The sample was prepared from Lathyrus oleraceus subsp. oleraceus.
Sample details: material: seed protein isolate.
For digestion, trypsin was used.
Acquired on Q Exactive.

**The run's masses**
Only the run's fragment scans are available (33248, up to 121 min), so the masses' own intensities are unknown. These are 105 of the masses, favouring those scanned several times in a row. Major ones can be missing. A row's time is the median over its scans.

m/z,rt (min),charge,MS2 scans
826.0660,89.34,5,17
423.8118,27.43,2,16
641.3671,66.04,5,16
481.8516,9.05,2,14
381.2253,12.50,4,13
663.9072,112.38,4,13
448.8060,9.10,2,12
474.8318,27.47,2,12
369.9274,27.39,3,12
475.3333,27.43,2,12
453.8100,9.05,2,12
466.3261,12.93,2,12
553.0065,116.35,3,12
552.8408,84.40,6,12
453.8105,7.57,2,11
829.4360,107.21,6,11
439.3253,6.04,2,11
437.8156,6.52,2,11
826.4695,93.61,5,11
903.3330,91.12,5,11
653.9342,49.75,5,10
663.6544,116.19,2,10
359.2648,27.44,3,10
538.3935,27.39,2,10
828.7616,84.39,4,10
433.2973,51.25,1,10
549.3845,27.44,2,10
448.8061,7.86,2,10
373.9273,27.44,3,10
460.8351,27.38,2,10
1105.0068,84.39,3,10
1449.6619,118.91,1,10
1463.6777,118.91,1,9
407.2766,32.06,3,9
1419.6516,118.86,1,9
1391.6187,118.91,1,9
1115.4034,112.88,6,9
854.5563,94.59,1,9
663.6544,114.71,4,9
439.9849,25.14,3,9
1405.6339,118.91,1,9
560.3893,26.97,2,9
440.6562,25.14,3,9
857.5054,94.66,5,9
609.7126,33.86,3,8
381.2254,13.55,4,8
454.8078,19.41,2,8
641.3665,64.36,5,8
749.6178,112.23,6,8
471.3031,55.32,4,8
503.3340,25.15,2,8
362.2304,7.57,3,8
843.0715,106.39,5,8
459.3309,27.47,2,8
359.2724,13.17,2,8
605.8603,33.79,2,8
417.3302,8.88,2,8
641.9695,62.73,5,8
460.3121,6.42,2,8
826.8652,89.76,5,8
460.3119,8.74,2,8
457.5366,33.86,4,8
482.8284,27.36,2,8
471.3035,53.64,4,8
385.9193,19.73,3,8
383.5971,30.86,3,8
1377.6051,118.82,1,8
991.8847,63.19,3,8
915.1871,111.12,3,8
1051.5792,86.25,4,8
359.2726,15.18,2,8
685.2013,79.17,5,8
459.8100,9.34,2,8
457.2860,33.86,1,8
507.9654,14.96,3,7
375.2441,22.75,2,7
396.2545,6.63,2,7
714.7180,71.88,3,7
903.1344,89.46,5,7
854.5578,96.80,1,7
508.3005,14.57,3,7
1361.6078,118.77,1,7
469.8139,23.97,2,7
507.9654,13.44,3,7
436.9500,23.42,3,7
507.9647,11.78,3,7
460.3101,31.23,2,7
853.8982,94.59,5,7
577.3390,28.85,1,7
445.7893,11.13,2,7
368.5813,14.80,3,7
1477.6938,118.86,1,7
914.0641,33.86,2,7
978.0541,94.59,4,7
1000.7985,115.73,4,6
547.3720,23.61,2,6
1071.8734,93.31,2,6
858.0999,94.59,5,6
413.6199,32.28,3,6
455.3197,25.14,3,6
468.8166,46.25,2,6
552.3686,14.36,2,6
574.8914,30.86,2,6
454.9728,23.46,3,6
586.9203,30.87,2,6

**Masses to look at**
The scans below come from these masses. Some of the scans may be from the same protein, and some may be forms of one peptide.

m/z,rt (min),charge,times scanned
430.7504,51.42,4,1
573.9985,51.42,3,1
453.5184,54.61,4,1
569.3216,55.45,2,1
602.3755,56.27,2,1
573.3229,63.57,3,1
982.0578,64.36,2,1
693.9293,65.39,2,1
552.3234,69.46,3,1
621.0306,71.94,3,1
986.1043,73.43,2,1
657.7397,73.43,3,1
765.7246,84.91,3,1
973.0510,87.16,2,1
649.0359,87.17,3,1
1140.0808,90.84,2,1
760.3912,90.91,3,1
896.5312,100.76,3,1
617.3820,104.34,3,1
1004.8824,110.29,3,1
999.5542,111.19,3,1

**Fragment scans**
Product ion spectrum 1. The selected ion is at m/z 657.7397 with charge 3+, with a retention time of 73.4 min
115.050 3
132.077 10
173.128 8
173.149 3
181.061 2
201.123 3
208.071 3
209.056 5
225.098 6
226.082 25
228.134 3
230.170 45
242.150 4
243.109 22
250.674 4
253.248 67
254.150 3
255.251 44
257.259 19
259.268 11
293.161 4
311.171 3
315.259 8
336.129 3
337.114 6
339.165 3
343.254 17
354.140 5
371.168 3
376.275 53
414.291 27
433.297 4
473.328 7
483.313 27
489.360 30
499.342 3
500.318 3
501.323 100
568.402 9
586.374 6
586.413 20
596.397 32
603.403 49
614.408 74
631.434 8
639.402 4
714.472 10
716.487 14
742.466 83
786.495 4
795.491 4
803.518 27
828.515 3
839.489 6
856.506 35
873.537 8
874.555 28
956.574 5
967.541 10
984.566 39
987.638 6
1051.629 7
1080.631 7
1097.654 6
Annotated peaks:
y1 +K[TMT6plex]	376.28
y2 +L	489.36
y3 +N	603.40
y4 +L	716.49
y5 +S	803.52
y6 +A	874.56
y7 +L	987.64
b1 +[TMT6plex]-I	343.25
b2 +A	414.29
b3 +S	501.32
b4 +I	614.41
b5 +Q	742.47
b6 +N	856.51
b7 +Q	984.57
b8 +L	1097.65
y3-NH3	586.37
y5-NH3	786.50
b3-H2O	483.31
b4-H2O	596.40
b6-NH3	839.49
b7-NH3	967.54
b8-NH3	1080.63
a1	315.26
a3	473.33
a4	586.41
a5	714.47
a6	828.52
a7	956.57
SI-CO internal	173.13
SI internal	201.12
LN internal	228.13
IQ internal	242.15
QN internal	243.11
QNQ internal	371.17
cleaved tag	230.17
What it could be:
1) [TMT6plex]-IASIQNQLASLNLK[TMT6plex] [very strong, 99%]
From: Ribonuclease (KIW84_051821, A0A9D4WM19)

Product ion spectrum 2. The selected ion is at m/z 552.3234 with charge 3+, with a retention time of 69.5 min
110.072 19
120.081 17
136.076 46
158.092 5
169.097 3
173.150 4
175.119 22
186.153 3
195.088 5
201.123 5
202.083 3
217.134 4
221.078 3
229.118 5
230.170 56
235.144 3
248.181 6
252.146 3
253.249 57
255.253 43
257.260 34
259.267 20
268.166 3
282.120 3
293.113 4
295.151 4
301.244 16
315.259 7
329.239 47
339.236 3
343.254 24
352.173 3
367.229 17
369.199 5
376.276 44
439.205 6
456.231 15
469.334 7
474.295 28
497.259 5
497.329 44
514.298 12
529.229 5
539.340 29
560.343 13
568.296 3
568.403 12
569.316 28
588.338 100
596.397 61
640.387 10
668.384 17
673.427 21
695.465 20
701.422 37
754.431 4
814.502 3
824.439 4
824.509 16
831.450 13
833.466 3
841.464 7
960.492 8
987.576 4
Annotated peaks:
y1 +R	175.12
y3 +GH	369.20
y4 +S	456.23
y5 +L	569.32
y6 +V	668.38
y7 +Y	831.45
y8 +E	960.49
b1 +[TMT6plex]-V	329.24
b3 +PA	497.33
b4 +V	596.40
b5 +V	695.47
b6 +E	824.51
b7 +Y	987.58
y1-NH3	158.09
y2-NH3	295.15
y3-NH3	352.17
y4-NH3	439.21
a1	301.24
a3	469.33
a4	568.40
PAV internal	268.17
SGH internal	282.12
immonium H	110.07
immonium Y	136.08
cleaved tag	230.17
What it could be:
1) [TMT6plex]-VPAVVEYVLSGHR [very strong, 99%]
From: Ribonuclease (KIW84_051821, A0A9D4WM19)

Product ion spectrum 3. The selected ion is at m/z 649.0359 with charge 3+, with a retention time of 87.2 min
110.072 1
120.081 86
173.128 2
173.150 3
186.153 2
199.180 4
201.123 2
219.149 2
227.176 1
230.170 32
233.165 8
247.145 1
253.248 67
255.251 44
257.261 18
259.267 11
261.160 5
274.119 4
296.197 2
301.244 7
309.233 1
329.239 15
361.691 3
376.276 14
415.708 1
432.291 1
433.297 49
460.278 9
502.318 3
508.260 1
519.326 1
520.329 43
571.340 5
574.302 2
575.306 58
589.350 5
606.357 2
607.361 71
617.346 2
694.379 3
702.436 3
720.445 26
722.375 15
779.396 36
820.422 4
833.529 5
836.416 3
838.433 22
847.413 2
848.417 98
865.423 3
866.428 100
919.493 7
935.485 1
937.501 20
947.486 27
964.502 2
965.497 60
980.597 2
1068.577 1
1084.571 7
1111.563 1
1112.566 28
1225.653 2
Annotated peaks:
y1 +K[TMT6plex]	376.28
y2 +G	433.30
y3 +S	520.33
y4 +S	607.36
y5 +L	720.45
y6 +L	833.53
y7 +F	980.60
b1 +[TMT6plex]-V	329.24
b2 +M	460.28
b3 +D	575.31
b4 +F	722.38
b5 +G	779.40
b6 +S	866.43
b7 +V	965.50
b8 +F	1112.57
b9 +L	1225.65
y3-H2O	502.32
y4-H2O	589.35
y5-H2O	702.44
b6-H2O	848.42
b7-H2O	947.49
a1	301.24
a4	694.38
a6	838.43
a7	937.50
a8	1084.57
LS-CO internal	173.13
LL-CO internal	199.18
LS internal	201.12
VF-CO internal	219.15
LL internal	227.18
FL-CO internal	233.17
VF internal	247.15
FL internal	261.16
immonium F	120.08
cleaved tag	230.17
What it could be:
1) [TMT6plex]-VMDFGSVFLLSSGK[TMT6plex] [very strong, 99%]
From: Ribonuclease (KIW84_051821, A0A9D4WM19)

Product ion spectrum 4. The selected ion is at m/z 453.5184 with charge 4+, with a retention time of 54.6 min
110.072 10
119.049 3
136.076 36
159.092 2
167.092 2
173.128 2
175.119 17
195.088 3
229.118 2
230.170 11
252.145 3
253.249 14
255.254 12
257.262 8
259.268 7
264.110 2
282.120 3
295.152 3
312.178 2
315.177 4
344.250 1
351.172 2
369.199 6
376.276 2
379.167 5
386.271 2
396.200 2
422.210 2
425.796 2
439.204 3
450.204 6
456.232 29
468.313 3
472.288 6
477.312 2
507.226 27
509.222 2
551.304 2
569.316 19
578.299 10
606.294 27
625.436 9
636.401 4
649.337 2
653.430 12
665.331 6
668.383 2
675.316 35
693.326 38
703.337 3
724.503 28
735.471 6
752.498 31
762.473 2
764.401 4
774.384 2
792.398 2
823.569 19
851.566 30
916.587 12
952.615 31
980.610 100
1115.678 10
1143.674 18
Relative to scan 2, the neutral mass is about 156.10 Da heavier. The peaks in common include that scan's y1, y3, y4, y5 and y6. Moved by the same mass: scan 2's b3 to 653.43 (b4 here), b4 to 752.50 (b5 here), b5 to 851.57 (b6 here), b6 to 980.61 (b7 here), b7 to 1143.67 (b8 here).
Annotated peaks:
y1 +R	175.12
y2 +H	312.18
y3 +G	369.20
y4 +S	456.23
y5 +L	569.32
y6 +V	668.38
b1 +[TMT6plex]-R	386.27
b4 +VPA	653.43
b5 +V	752.50
b6 +V	851.57
b7 +E	980.61
b8 +Y	1143.67
y2-NH3	295.15
y4-NH3	439.20
y5-H2O	551.30
b2-NH3	468.31
b4-NH3	636.40
b5-NH3	735.47
a4	625.44
a5	724.50
a6	823.57
a7	952.62
a8	1115.68
GH-CO internal	167.09
GH internal	195.09
VE internal	229.12
SGH-H2O internal	264.11
SGH internal	282.12
immonium H	110.07
immonium Y	136.08
cleaved tag	230.17
What it could be:
1) [TMT6plex]-RVPAVVEYVLSGHR [very strong, 99%]
From: Ribonuclease (KIW84_051821, A0A9D4WM19)

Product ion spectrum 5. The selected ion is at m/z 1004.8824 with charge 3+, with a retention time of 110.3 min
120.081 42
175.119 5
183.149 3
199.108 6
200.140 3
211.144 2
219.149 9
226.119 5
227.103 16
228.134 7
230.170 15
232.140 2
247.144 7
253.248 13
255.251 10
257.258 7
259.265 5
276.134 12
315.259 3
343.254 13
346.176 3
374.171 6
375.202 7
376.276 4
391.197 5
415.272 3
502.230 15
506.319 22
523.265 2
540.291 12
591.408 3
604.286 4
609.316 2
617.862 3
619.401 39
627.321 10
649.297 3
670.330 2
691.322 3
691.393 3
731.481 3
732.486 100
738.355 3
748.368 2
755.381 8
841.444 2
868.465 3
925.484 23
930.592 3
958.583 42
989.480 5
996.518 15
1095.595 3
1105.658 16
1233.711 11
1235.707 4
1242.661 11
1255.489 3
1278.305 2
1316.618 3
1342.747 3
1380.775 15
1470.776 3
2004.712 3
Annotated peaks:
y1 +R	175.12
y2 +G	232.14
y5 +PQM[Oxidation]	604.29
y6 +S	691.32
y9 +GIQ	989.48
b1 +[TMT6plex]-I	343.25
b2 +Y	506.32
b3 +L	619.40
b4 +L	732.49
b6 +PE	958.58
b7 +F	1105.66
b8 +Q	1233.71
b9 +F	1380.78
y5-CH4SO	540.29
y6-CH4SO	627.32
y7-CH4SO	755.38
y8-CH4SO	868.47
y9-CH4SO	925.48
y10-CH4SO	996.52
y11-CH4SO	1095.60
y12-CH4SO	1242.66
a1	315.26
a3	591.41
a6	930.59
LP-CO internal	183.15
PE-CO internal	199.11
VQ-CO internal	200.14
LP internal	211.14
FV-CO internal	219.15
PQ internal	226.12
PE internal	227.10
VQ internal	228.13
FV internal	247.14
FQ internal	276.13
PEF internal	374.17
QFV internal	375.20
PEFQ internal	502.23
PEFQF internal	649.30
PEFQFV internal	748.37
immonium F	120.08
cleaved tag	230.17
What it could be:
1) [TMT6plex]-IYLLPEFQFVQVFVAGIQSPQM[Oxidation]GR [very strong, 99%]
From: Ribonuclease (KIW84_051821, A0A9D4WM19)

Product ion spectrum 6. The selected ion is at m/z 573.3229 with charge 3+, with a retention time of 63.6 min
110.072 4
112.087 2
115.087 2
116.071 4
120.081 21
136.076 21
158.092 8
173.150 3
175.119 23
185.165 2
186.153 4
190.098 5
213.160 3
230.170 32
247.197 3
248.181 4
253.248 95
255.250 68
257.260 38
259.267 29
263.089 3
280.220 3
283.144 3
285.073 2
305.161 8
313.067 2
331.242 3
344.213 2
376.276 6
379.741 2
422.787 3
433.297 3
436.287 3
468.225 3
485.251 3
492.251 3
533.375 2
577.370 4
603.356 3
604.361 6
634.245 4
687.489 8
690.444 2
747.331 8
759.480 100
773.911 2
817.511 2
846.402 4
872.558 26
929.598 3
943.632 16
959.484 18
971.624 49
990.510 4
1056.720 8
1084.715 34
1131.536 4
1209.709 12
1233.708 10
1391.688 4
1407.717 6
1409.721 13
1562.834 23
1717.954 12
Annotated peaks:
y1 +R	175.12
y3 +YF	485.25
y4 +C[+45.9877]	634.25
y5 +L	747.33
y6 +V	846.40
y7 +I	959.48
y9 +GD	1131.54
b3 +[+229.1629]-K[+229.1629]GD	759.48
b4 +I	872.56
b5 +V	971.62
b6 +L	1084.72
b7 +C[+45.9877]	1233.71
y1-NH3	158.09
y2-NH3	305.16
y3-NH3	468.23
a5	943.63
a6	1056.72
prec	1717.95
IV-CO internal	185.17
IV internal	213.16
LC[+45.9877] internal	263.09
C[+45.9877]Y-CO internal	285.07
C[+45.9877]Y internal	313.07
immonium R-NH3	112.09
immonium F	120.08
immonium Y	136.08
cleaved tag	230.17
What it could be:
1) [+229.1629]-K[+229.1629]GDIVLC[+45.9877]YFR [strong, 90%]
From: Ribonuclease (KIW84_051821, A0A9D4WM19)

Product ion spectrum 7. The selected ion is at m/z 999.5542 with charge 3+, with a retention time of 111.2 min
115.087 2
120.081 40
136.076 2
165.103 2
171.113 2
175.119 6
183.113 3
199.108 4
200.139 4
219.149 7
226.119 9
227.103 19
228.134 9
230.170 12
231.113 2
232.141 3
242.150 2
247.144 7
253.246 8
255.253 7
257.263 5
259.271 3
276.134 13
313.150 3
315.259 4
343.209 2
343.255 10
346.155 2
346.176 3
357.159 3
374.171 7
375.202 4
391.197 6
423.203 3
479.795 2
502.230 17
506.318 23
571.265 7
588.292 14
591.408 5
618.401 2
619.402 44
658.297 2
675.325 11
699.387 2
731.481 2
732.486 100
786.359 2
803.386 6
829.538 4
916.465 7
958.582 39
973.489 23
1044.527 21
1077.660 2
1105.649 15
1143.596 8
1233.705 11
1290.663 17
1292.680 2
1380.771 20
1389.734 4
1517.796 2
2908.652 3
Compared with scan 5, this peptide measures about 15.98 Da lighter. Recurring here: scan 5's b3, b4, b6, b7, b8, b9, y1 and y2. Moved by the same mass: that scan's y5 to 588.29, y6 to 675.33, y9 to 973.49.
Annotated peaks:
y1 +R	175.12
y2 +G	232.14
y5 +PQM	588.29
y6 +S	675.33
y7 +Q	803.39
y8 +I	916.47
y9 +G	973.49
y10 +A	1044.53
y11 +V	1143.60
y12 +F	1290.66
y13 +V	1389.73
y14 +Q	1517.80
b1 +[TMT6plex]-I	343.26
b2 +Y	506.32
b3 +L	619.40
b4 +L	732.49
b5 +P	829.54
b6 +E	958.58
b7 +F	1105.65
b8 +Q	1233.71
b9 +F	1380.77
y3-NH3	346.16
y5-NH3	571.27
y6-NH3	658.30
y7-NH3	786.36
a1	315.26
a3	591.41
a7	1077.66
VA internal	171.11
PE-CO internal	199.11
VQ-CO internal	200.14
FV-CO internal	219.15
PQ internal	226.12
PE internal	227.10
VQ internal	228.13
IQ internal	242.15
FV internal	247.14
FQ internal	276.13
QSP internal	313.15
PQM internal	357.16
PEF internal	374.17
QFV internal	375.20
FQF internal	423.20
PEFQ internal	502.23
immonium F	120.08
immonium Y	136.08
cleaved tag	230.17
What it could be:
1) [TMT6plex]-IYLLPEFQFVQVFVAGIQSPQMGR [very strong, 99%]
From: Ribonuclease (KIW84_051821, A0A9D4WM19)

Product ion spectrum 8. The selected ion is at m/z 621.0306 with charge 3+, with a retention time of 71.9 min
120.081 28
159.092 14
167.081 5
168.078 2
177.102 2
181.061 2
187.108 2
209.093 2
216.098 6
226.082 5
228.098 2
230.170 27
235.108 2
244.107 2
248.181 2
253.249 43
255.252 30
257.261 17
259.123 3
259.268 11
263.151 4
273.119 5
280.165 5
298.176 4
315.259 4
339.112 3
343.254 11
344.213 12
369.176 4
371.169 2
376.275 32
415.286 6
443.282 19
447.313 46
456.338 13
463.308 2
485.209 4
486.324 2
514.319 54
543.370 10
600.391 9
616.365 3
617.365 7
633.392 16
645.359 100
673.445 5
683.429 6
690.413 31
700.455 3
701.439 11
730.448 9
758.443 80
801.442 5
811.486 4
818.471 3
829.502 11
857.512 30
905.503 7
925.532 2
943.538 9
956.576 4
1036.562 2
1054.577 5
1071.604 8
Annotated peaks:
y1 +K[TMT6plex]	376.28
y2 +A	447.31
y3 +W	633.39
y4 +G	690.41
y5 +Q	818.47
y6 +S	905.50
b1 +[TMT6plex]-N	344.21
b2 +V	443.28
b3 +A	514.32
b4 +M	645.36
b5 +L	758.44
b6 +V	857.51
b7 +V	956.58
y3-NH3	616.37
y5-NH3	801.44
a2	415.29
a3	486.32
a4	617.37
a5	730.45
VS internal	187.11
SQ internal	216.10
GW internal	244.11
SQG internal	273.12
immonium W	159.09
cleaved tag	230.17
What it could be:
1) [TMT6plex]-NVAMLVVSQGWAK[TMT6plex] [very strong, 99%]
From: Ribonuclease (KIW84_051821, A0A9D4WM19)

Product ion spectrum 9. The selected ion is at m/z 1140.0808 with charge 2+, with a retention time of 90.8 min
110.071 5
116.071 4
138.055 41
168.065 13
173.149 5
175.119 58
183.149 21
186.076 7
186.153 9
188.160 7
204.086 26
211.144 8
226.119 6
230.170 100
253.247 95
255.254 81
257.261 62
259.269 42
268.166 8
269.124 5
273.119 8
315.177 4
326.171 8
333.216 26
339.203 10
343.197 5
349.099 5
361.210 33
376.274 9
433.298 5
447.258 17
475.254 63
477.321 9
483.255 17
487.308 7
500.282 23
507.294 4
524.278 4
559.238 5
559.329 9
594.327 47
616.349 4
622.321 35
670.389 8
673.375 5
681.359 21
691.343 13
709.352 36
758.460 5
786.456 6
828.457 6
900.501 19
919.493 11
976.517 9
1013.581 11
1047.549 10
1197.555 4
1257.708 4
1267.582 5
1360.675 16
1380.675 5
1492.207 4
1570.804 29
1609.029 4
Annotated peaks:
y1 +R	175.12
y4 +PID	500.28
y6 +GL	670.39
y8 +GT	828.46
y14	1360.68
y16 +PL	1570.80
b1 +[+229.1629]-M	361.21
b2 +N	475.25
b3 +F	622.32
b4 +S	709.35
b6 +PL	919.49
b7 +G	976.52
b8 +A	1047.55
b10 +C[+45.9877]A	1267.58
b11 +L	1380.68
y2-NH3	273.12
y4-NH3	483.26
b4-H2O	691.34
a1	333.22
a2	447.26
a3	594.33
a4	681.36
PLG internal	268.17
PID internal	326.17
PLGA internal	339.20
LAGT internal	343.20
GAC[+45.9877]A internal	349.10
PLGAC[+45.9877]A internal	559.24
cleaved tag	230.17
What it could be:
1) [+229.1629]-MNFSPLGAC[+45.9877]ALAGTGLPIDR [strong, 90%]
From: argininosuccinate lyase (KIW84_051596, A0A9D5AG87)

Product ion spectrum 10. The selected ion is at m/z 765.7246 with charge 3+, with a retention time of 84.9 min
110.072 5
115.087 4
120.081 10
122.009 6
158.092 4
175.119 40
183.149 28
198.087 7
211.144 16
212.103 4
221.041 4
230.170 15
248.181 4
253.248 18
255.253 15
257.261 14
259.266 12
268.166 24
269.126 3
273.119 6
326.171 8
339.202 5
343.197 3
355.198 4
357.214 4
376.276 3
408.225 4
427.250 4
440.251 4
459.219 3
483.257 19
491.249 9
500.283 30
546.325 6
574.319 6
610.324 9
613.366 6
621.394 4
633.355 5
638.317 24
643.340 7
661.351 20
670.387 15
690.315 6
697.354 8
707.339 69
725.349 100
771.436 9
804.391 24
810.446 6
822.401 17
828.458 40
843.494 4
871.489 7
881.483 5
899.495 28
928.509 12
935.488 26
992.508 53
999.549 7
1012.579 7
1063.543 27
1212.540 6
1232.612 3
Against scan 9, this peptide measures about 16.00 Da heavier. Recurring here: scan 9's y1, y4, y6 and y8. Moved by the same mass: scan 9's b2 to 491.25, b3 to 638.32, b4 to 725.35, b6 to 935.49, b7 to 992.51.
Annotated peaks:
y1 +R	175.12
y4 +PID	500.28
y5 +L	613.37
y6 +G	670.39
y7 +T	771.44
y8 +G	828.46
y9 +A	899.50
y10 +L	1012.58
y12 +C[+45.9877]A	1232.61
b2 +[+229.1629]-M[+15.9949]N	491.25
b3 +F	638.32
b4 +S	725.35
b5 +P	822.40
b6 +L	935.49
b7 +G	992.51
b8 +A	1063.54
b9 +C[+45.9877]	1212.54
y1-NH3	158.09
y2-NH3	273.12
y4-NH3	483.26
y8-H2O	810.45
y9-H2O	881.48
b2-CH4SO	427.25
b3-CH4SO	574.32
b4-CH4SO	661.35
b4-H2O	707.34
b5-H2O	804.39
b6-CH4SO	871.49
b7-CH4SO	928.51
b8-CH4SO	999.55
a3	610.32
a4	697.35
PL-CO internal	183.15
PL internal	211.14
AC[+45.9877] internal	221.04
PLG internal	268.17
PID internal	326.17
PLGA internal	339.20
LAGT internal	343.20
SPLG internal	355.20
immonium F	120.08
cleaved tag	230.17
What it could be:
1) [+229.1629]-M[+15.9949]NFSPLGAC[+45.9877]ALAGTGLPIDR [strong, 90%]
From: argininosuccinate lyase (KIW84_051596, A0A9D5AG87)

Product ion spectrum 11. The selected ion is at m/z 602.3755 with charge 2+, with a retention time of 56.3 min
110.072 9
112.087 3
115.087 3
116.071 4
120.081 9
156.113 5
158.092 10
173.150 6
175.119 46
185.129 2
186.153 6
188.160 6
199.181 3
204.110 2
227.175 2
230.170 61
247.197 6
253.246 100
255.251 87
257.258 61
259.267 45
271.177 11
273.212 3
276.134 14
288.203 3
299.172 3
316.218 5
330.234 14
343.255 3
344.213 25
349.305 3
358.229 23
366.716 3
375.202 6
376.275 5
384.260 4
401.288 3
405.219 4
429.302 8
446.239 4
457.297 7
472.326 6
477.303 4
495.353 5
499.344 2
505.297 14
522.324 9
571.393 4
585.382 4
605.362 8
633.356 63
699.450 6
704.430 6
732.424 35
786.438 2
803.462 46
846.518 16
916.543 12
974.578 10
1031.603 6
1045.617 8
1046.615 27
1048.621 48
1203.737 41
Annotated peaks:
y1 +R	175.12
y2 +L	288.20
y3 +L	401.29
y4 +A	472.33
y5 +V	571.39
y6 +Q	699.45
y7 +F	846.52
b1 +[TMT6plex]-Q	358.23
b2 +F	505.30
b3 +Q	633.36
b4 +V	732.42
b5 +A	803.46
b6 +L	916.54
y1-NH3	158.09
y2-NH3	271.18
y3-NH3	384.26
b5-NH3	786.44
a1	330.23
a2	477.30
a3	605.36
a4	704.43
prec	1203.74
QVA internal	299.17
FQV internal	375.20
FQVA internal	446.24
immonium R-NH3	112.09
immonium F	120.08
cleaved tag	230.17
What it could be:
1) [TMT6plex]-QFQVALLR [very strong, 99%]
From: argininosuccinate lyase (KIW84_051596, A0A9D5AG87)

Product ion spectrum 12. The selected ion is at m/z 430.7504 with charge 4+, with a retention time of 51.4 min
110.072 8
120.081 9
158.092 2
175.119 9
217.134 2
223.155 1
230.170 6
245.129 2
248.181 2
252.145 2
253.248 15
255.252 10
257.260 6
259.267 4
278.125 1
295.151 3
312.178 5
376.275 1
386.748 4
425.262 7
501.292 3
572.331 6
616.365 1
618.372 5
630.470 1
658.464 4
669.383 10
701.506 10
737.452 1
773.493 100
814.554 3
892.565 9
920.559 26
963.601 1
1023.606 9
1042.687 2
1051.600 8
Annotated peaks:
y1 +R	175.12
y2 +H	312.18
y3 +L	425.26
y4 +F	572.33
y5 +P	669.38
b2 +[TMT6plex]-AK[TMT6plex]	658.46
b3 +D	773.49
b4 +F	920.56
b5 +M	1051.60
y1-NH3	158.09
y2-NH3	295.15
a2	630.47
a4	892.57
a5	1023.61
PF-CO internal	217.13
PF internal	245.13
immonium H	110.07
immonium F	120.08
cleaved tag	230.17
What it could be:
1) [TMT6plex]-AK[TMT6plex]DFMPFLHR [very strong, 99%]
From: Ribonuclease (KIW84_051821, A0A9D4WM19)

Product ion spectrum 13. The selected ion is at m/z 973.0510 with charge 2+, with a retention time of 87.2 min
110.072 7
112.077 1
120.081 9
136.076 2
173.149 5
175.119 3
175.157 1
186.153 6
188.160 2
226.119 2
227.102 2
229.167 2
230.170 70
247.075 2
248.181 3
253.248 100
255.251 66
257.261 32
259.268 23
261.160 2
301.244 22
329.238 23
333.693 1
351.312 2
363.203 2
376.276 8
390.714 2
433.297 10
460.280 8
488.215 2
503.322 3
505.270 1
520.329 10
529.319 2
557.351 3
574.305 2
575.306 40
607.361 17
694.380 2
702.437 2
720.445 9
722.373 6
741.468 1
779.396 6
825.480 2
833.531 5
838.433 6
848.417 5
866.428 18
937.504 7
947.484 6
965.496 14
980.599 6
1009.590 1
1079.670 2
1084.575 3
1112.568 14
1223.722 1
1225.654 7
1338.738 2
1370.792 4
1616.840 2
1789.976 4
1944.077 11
The same neutral mass as scan 3, in a different charge state and at about the same time. The peaks in common include scan 3's b9, y1, y2, y3, y4, y5, y6 and y7.
Annotated peaks:
y1 +K[TMT6plex]	376.28
y2 +G	433.30
y3 +S	520.33
y4 +S	607.36
y5 +L	720.45
y6 +L	833.53
y7 +F	980.60
y8 +V	1079.67
y10 +GS	1223.72
y11 +F	1370.79
b1 +[TMT6plex]-V	329.24
b2 +M	460.28
b3 +D	575.31
b4 +F	722.37
b5 +G	779.40
b6 +S	866.43
b7 +V	965.50
b8 +F	1112.57
b9 +L	1225.65
b10 +L	1338.74
y5-H2O	702.44
b6-H2O	848.42
b7-H2O	947.48
a1	301.24
a4	694.38
a6	838.43
a7	937.50
a8	1084.58
immonium F	120.08
cleaved tag	230.17
What it could be:
1) [TMT6plex]-VMDFGSVFLLSSGK[TMT6plex] [very strong, 99%]
From: Ribonuclease (KIW84_051821, A0A9D4WM19)

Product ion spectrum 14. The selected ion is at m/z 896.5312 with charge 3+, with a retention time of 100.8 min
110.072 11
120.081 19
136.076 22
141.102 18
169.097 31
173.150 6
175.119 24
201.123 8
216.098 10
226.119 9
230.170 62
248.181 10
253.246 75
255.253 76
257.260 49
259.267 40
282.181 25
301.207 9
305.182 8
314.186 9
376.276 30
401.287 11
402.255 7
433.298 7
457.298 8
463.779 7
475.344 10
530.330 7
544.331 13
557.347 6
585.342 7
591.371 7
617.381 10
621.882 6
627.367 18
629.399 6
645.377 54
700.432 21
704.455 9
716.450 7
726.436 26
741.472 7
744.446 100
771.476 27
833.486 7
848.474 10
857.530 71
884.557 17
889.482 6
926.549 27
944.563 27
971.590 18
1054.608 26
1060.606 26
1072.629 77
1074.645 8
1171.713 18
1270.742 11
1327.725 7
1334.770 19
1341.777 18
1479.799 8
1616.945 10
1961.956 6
Annotated peaks:
y1 +R	175.12
y3 +LL	401.29
y4 +E	530.33
y5 +V	629.40
y6 +A	700.43
y7 +A	771.48
y8 +L	884.56
y9 +S	971.59
y11 +VT	1171.71
y12 +Y	1334.77
b2 +[TMT6plex]-LN	457.30
b3 +S	544.33
b4 +T	645.38
b5 +V	744.45
b6 +I	857.53
b7 +S	944.56
b8 +Q	1072.63
b4-H2O	627.37
b5-H2O	726.44
b7-H2O	926.55
b8-H2O	1054.61
a4	617.38
a5	716.45
PA-CO internal	141.10
PA internal	169.10
TV internal	201.12
SQ internal	216.10
QP internal	226.12
PAL internal	282.18
immonium Y	136.08
cleaved tag	230.17
What it could be:
1) [TMT6plex]-LNSTVISQPALYVTSLAAVELLR [strong, 90%]
From: Malonyl-CoA:ACP transacylase (MAT) domain-containing protein (KIW84_054376, A0A9D4WU58)

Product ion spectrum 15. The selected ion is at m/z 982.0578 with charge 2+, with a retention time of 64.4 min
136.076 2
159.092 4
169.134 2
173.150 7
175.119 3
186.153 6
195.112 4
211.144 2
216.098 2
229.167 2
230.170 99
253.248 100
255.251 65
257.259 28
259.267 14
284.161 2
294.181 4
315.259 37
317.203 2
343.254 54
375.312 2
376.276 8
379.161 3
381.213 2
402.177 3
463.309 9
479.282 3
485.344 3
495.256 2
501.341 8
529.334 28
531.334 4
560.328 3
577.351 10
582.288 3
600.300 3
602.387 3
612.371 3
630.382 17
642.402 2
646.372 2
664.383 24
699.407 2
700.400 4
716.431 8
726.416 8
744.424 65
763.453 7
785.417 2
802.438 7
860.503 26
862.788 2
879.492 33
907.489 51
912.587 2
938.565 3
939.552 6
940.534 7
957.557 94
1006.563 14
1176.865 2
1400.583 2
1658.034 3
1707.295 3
Annotated peaks:
y1 +K[TMT6plex]	376.28
y2 +S	463.31
y3 +N	577.35
y4 +S	664.38
y5 +V	763.45
y6 +P	860.50
y7 +P	957.56
y7²⁺	479.28
b1 +[TMT6plex]-I	343.25
b2 +W	529.33
b3 +T	630.38
b4 +N	744.42
b5 +Y	907.49
b6 +V	1006.56
y3-NH3	560.33
y4-H2O	646.37
y7-H2O	939.55
y7-NH3	940.53
b3-H2O	612.37
b4-H2O	726.42
a1	315.26
a2	501.34
a3	602.39
a4	716.43
a5	879.49
PP internal	195.11
TN internal	216.10
PVS internal	284.16
VPP internal	294.18
TNY internal	379.16
PPVS internal	381.21
WTN internal	402.18
PPVSN internal	495.26
PPVSNS internal	582.29
immonium Y	136.08
immonium W	159.09
cleaved tag	230.17
What it could be:
1) [TMT6plex]-IWTNYVPPVSNSK[TMT6plex] [very strong, 99%]
From: Ribonuclease (KIW84_051821, A0A9D4WM19)

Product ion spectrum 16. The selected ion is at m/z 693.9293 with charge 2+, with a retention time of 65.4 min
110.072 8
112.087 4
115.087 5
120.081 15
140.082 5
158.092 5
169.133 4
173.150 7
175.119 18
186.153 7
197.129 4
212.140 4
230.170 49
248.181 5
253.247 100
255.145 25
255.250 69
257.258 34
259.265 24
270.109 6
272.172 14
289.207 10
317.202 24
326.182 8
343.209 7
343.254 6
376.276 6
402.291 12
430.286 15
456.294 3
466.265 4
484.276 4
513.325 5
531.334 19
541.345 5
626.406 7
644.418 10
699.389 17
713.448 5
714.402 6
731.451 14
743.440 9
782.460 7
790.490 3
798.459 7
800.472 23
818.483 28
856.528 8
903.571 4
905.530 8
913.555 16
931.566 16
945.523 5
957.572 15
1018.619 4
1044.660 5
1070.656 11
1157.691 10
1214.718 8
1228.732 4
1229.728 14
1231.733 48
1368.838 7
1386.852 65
Annotated peaks:
y1 +R	175.12
y2 +P	272.17
y3 +A	343.21
y4 +I	456.29
y7 +SSL	743.44
y8 +L	856.53
y9 +T	957.57
y10 +I	1070.66
b1 +[TMT6plex]-S	317.20
b2 +I	430.29
b3 +T	531.33
b4 +L	644.42
b5 +S	731.45
b6 +S	818.48
b7 +L	931.57
y1-NH3	158.09
y2-NH3	255.15
y3-NH3	326.18
b3-H2O	513.33
b4-H2O	626.41
b6-H2O	800.47
b7-H2O	913.56
a1	289.21
a2	402.29
a6	790.49
a7	903.57
prec	1386.85
immonium R-NH3	112.09
cleaved tag	230.17
What it could be:
1) [TMT6plex]-SITLSSLIAPR [very strong, 99%]
From: Ribonuclease (KIW84_051821, A0A9D4WM19)

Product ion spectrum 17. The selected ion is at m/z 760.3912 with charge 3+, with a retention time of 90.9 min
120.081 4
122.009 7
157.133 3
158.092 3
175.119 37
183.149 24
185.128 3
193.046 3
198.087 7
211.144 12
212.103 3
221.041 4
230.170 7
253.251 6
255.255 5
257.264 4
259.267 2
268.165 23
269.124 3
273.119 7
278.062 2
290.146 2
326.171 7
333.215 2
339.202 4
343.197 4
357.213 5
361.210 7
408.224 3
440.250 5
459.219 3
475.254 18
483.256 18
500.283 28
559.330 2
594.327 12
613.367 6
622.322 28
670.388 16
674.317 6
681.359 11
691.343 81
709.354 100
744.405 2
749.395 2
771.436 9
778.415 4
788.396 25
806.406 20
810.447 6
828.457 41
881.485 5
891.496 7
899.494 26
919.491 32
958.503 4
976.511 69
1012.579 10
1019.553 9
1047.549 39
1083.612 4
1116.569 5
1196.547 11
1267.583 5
Same neutral mass as scan 9, at another charge and at about the same time. Recurring here: that scan's b6, b7, b8, b10, y1, y4, y6 and y8.
Annotated peaks:
y1 +R	175.12
y2 +D	290.15
y4 +PI	500.28
y5 +L	613.37
y6 +G	670.39
y7 +T	771.44
y8 +G	828.46
y9 +A	899.49
y10 +L	1012.58
y11 +A	1083.61
b1 +[+229.1629]-M	361.21
b2 +N	475.25
b3 +F	622.32
b4 +S	709.35
b5 +P	806.41
b6 +L	919.49
b7 +G	976.51
b8 +A	1047.55
b9 +C[+45.9877]	1196.55
b10 +A	1267.58
y1-NH3	158.09
y2-NH3	273.12
y4-NH3	483.26
y8-H2O	810.45
y9-H2O	881.49
b4-H2O	691.34
b5-H2O	788.40
b7-H2O	958.50
a1	333.22
a3	594.33
a4	681.36
a5	778.42
a6	891.50
a8	1019.55
AL-CO internal	157.13
PL-CO internal	183.15
AL internal	185.13
AC[+45.9877]-CO internal	193.05
PL internal	211.14
AC[+45.9877] internal	221.04
PLG internal	268.17
GAC[+45.9877] internal	278.06
PID internal	326.17
PLGA internal	339.20
LAGT internal	343.20
immonium F	120.08
cleaved tag	230.17
What it could be:
1) [+229.1629]-MNFSPLGAC[+45.9877]ALAGTGLPIDR [strong, 90%]
From: argininosuccinate lyase (KIW84_051596, A0A9D5AG87)

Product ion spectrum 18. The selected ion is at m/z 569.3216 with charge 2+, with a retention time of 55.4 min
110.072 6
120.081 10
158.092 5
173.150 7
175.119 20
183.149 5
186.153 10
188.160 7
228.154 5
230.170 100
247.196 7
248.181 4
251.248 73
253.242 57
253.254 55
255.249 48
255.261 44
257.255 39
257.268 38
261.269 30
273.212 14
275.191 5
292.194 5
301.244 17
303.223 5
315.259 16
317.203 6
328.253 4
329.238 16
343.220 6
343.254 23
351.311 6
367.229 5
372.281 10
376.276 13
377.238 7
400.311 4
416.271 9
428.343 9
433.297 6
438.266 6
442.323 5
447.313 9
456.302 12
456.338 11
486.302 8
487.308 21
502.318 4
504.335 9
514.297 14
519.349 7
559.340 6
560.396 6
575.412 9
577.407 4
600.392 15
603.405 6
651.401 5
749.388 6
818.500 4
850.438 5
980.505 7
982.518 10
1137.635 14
Annotated peaks:
y1 +R	175.12
b1 +[+229.1629]-S	317.20
b2 +V	416.27
b3 +A	487.31
b4 +L	600.39
b5 +C[+45.9877]	749.39
b6 +T	850.44
y1-NH3	158.09
prec	1137.64
cleaved tag	230.17
What it could be:
1) [+229.1629]-SVALC[+45.9877]TLR [strong, 90%]
From: argininosuccinate lyase (KIW84_051596, A0A9D5AG87)

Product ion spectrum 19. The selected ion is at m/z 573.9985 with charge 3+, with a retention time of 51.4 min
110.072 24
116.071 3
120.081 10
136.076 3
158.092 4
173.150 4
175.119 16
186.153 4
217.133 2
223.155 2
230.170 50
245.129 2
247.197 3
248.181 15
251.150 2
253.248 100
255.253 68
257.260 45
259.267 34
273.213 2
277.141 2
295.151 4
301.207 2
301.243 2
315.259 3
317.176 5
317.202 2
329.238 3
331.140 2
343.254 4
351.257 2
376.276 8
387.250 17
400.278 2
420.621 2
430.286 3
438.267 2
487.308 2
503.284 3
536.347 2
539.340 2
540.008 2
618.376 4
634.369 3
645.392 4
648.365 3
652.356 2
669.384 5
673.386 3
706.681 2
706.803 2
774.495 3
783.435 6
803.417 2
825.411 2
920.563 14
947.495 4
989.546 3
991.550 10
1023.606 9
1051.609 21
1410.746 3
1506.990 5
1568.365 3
The same neutral mass as scan 12, in a different charge state and at about the same time. Recurring here: scan 12's b4, b5, y1 and y5.
Annotated peaks:
y1 +R	175.12
y5	669.38
y7 +FM	947.50
b1 +[TMT6plex]-A	301.21
b3²⁺ +K[TMT6plex]D	387.25
b4 +F	920.56
b5 +M	1051.61
b7²⁺ +PF	648.37
y1-NH3	158.09
y2-NH3	295.15
y5-NH3	652.36
a1	273.21
a5	1023.61
immonium H	110.07
immonium F	120.08
cleaved tag	230.17
What it could be:
1) [TMT6plex]-AK[TMT6plex]DFMPFLHR [very strong, 99%]
From: Ribonuclease (KIW84_051821, A0A9D4WM19)

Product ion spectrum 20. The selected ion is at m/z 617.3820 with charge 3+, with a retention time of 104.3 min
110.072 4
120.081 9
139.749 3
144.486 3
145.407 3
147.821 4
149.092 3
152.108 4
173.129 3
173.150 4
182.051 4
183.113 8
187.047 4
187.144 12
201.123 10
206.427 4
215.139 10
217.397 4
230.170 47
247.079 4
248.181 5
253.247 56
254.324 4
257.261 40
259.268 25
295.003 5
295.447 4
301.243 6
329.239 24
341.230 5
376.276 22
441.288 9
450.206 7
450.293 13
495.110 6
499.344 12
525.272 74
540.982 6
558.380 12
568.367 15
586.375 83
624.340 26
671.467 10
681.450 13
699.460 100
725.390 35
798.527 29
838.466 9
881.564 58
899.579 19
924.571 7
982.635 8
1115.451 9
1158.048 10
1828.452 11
Annotated peaks:
y1 +K[+229.1629]	376.28
y2 +C[+45.9877]	525.27
y3 +V	624.34
y4 +T	725.39
y5 +L	838.47
b1 +[+229.1629]-V	329.24
b3 +IG	499.34
b4 +S	586.38
b5 +L	699.46
b6 +V	798.53
b7 +T	899.58
b4-H2O	568.37
b5-H2O	681.45
b7-H2O	881.56
a1	301.24
a4	558.38
a5	671.47
SL-CO internal	173.13
SL-H2O internal	183.11
TL-CO internal	187.14
SL internal	201.12
TL internal	215.14
cleaved tag	230.17
What it could be:
1) [+229.1629]-VIGSLVTLLTVC[+45.9877]K[+229.1629] [strong, 90%]
From: argininosuccinate lyase (KIW84_051596, A0A9D5AG87)

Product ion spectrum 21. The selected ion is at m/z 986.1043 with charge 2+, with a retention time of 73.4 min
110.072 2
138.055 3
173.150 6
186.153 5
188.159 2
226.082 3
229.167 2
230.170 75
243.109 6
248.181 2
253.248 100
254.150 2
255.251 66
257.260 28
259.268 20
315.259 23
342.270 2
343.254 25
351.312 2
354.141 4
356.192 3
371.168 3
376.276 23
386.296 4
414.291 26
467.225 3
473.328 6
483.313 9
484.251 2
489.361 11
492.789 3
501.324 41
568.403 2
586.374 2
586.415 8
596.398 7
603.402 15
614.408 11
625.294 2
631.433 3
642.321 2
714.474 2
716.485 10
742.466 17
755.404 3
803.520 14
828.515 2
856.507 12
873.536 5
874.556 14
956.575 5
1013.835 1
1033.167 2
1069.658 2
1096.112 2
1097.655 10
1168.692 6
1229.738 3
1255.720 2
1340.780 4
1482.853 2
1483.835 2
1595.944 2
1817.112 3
Same neutral mass as scan 1, at another charge and at about the same time. The peaks in common include that scan's b6, b8, y1, y2, y3, y4, y5 and y6.
Annotated peaks:
y1 +K[TMT6plex]	376.28
y2 +L	489.36
y3 +N	603.40
y4 +L	716.49
y5 +S	803.52
y6 +A	874.56
y9 +NQL	1229.74
b1 +[TMT6plex]-I	343.25
b2 +A	414.29
b3 +S	501.32
b4 +I	614.41
b5 +Q	742.47
b6 +N	856.51
b8 +QL	1097.66
b9 +A	1168.69
b10 +S	1255.72
b12 +LN	1482.85
b13 +L	1595.94
y3-NH3	586.37
y10-NH3	1340.78
b3-H2O	483.31
b4-H2O	596.40
a1	315.26
a2	386.30
a3	473.33
a4	586.42
a5	714.47
a6	828.52
a8	1069.66
QN internal	243.11
IQN internal	356.19
QNQ internal	371.17
IQNQ internal	484.25
cleaved tag	230.17
What it could be:
1) [TMT6plex]-IASIQNQLASLNLK[TMT6plex] [very strong, 99%]
From: Ribonuclease (KIW84_051821, A0A9D4WM19)

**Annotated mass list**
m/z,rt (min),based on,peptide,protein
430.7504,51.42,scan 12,[TMT6plex]-AK[TMT6plex]DFMPFLHR,Ribonuclease (A0A9D4WM19)
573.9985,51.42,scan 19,[TMT6plex]-AK[TMT6plex]DFMPFLHR,Ribonuclease (A0A9D4WM19)
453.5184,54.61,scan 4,[TMT6plex]-RVPAVVEYVLSGHR,Ribonuclease (A0A9D4WM19)
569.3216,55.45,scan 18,[+229.1629]-SVALC[+45.9877]TLR,argininosuccinate lyase (A0A9D5AG87)
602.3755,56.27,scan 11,[TMT6plex]-QFQVALLR,argininosuccinate lyase (A0A9D5AG87)
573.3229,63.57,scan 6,[+229.1629]-K[+229.1629]GDIVLC[+45.9877]YFR,Ribonuclease (A0A9D4WM19)
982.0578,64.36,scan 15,[TMT6plex]-IWTNYVPPVSNSK[TMT6plex],Ribonuclease (A0A9D4WM19)
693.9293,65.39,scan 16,[TMT6plex]-SITLSSLIAPR,Ribonuclease (A0A9D4WM19)
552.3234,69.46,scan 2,[TMT6plex]-VPAVVEYVLSGHR,Ribonuclease (A0A9D4WM19)
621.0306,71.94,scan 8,[TMT6plex]-NVAMLVVSQGWAK[TMT6plex],Ribonuclease (A0A9D4WM19)
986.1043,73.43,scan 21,[TMT6plex]-IASIQNQLASLNLK[TMT6plex],Ribonuclease (A0A9D4WM19)
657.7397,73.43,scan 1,[TMT6plex]-IASIQNQLASLNLK[TMT6plex],Ribonuclease (A0A9D4WM19)
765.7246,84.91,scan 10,[+229.1629]-M[+15.9949]NFSPLGAC[+45.9877]ALAGTGLPIDR,argininosuccinate lyase (A0A9D5AG87)
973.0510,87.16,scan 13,[TMT6plex]-VMDFGSVFLLSSGK[TMT6plex],Ribonuclease (A0A9D4WM19)
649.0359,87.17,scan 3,[TMT6plex]-VMDFGSVFLLSSGK[TMT6plex],Ribonuclease (A0A9D4WM19)
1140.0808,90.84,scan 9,[+229.1629]-MNFSPLGAC[+45.9877]ALAGTGLPIDR,argininosuccinate lyase (A0A9D5AG87)
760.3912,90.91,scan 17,[+229.1629]-MNFSPLGAC[+45.9877]ALAGTGLPIDR,argininosuccinate lyase (A0A9D5AG87)
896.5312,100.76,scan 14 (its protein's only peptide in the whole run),[TMT6plex]-LNSTVISQPALYVTSLAAVELLR,Malonyl-CoA:ACP transacylase (MAT) domain-containing protein (A0A9D4WU58) (rests on one peptide)
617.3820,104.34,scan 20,[+229.1629]-VIGSLVTLLTVC[+45.9877]K[+229.1629],argininosuccinate lyase (A0A9D5AG87)
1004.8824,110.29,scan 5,[TMT6plex]-IYLLPEFQFVQVFVAGIQSPQM[Oxidation]GR,Ribonuclease (A0A9D4WM19)
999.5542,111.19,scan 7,[TMT6plex]-IYLLPEFQFVQVFVAGIQSPQMGR,Ribonuclease (A0A9D4WM19)

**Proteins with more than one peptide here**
- Scans 1, 2, 3, 4, 5, 6, 7, 8, 12, 13, 15, 16, 19 and 21: 10 peptides of Ribonuclease (KIW84_051821, A0A9D4WM19). These scans cover residues 43-53, 105-117, 204-227, 363-375, 478-491, 576-585, 588-601, 758-771 and 783-792 of its 989 residues.
- Scans 9, 10, 11, 17, 18 and 20: 4 peptides of argininosuccinate lyase (KIW84_051596, A0A9D5AG87). These scans cover residues 208-215, 264-283, 373-385 and 465-472 of its 533 residues.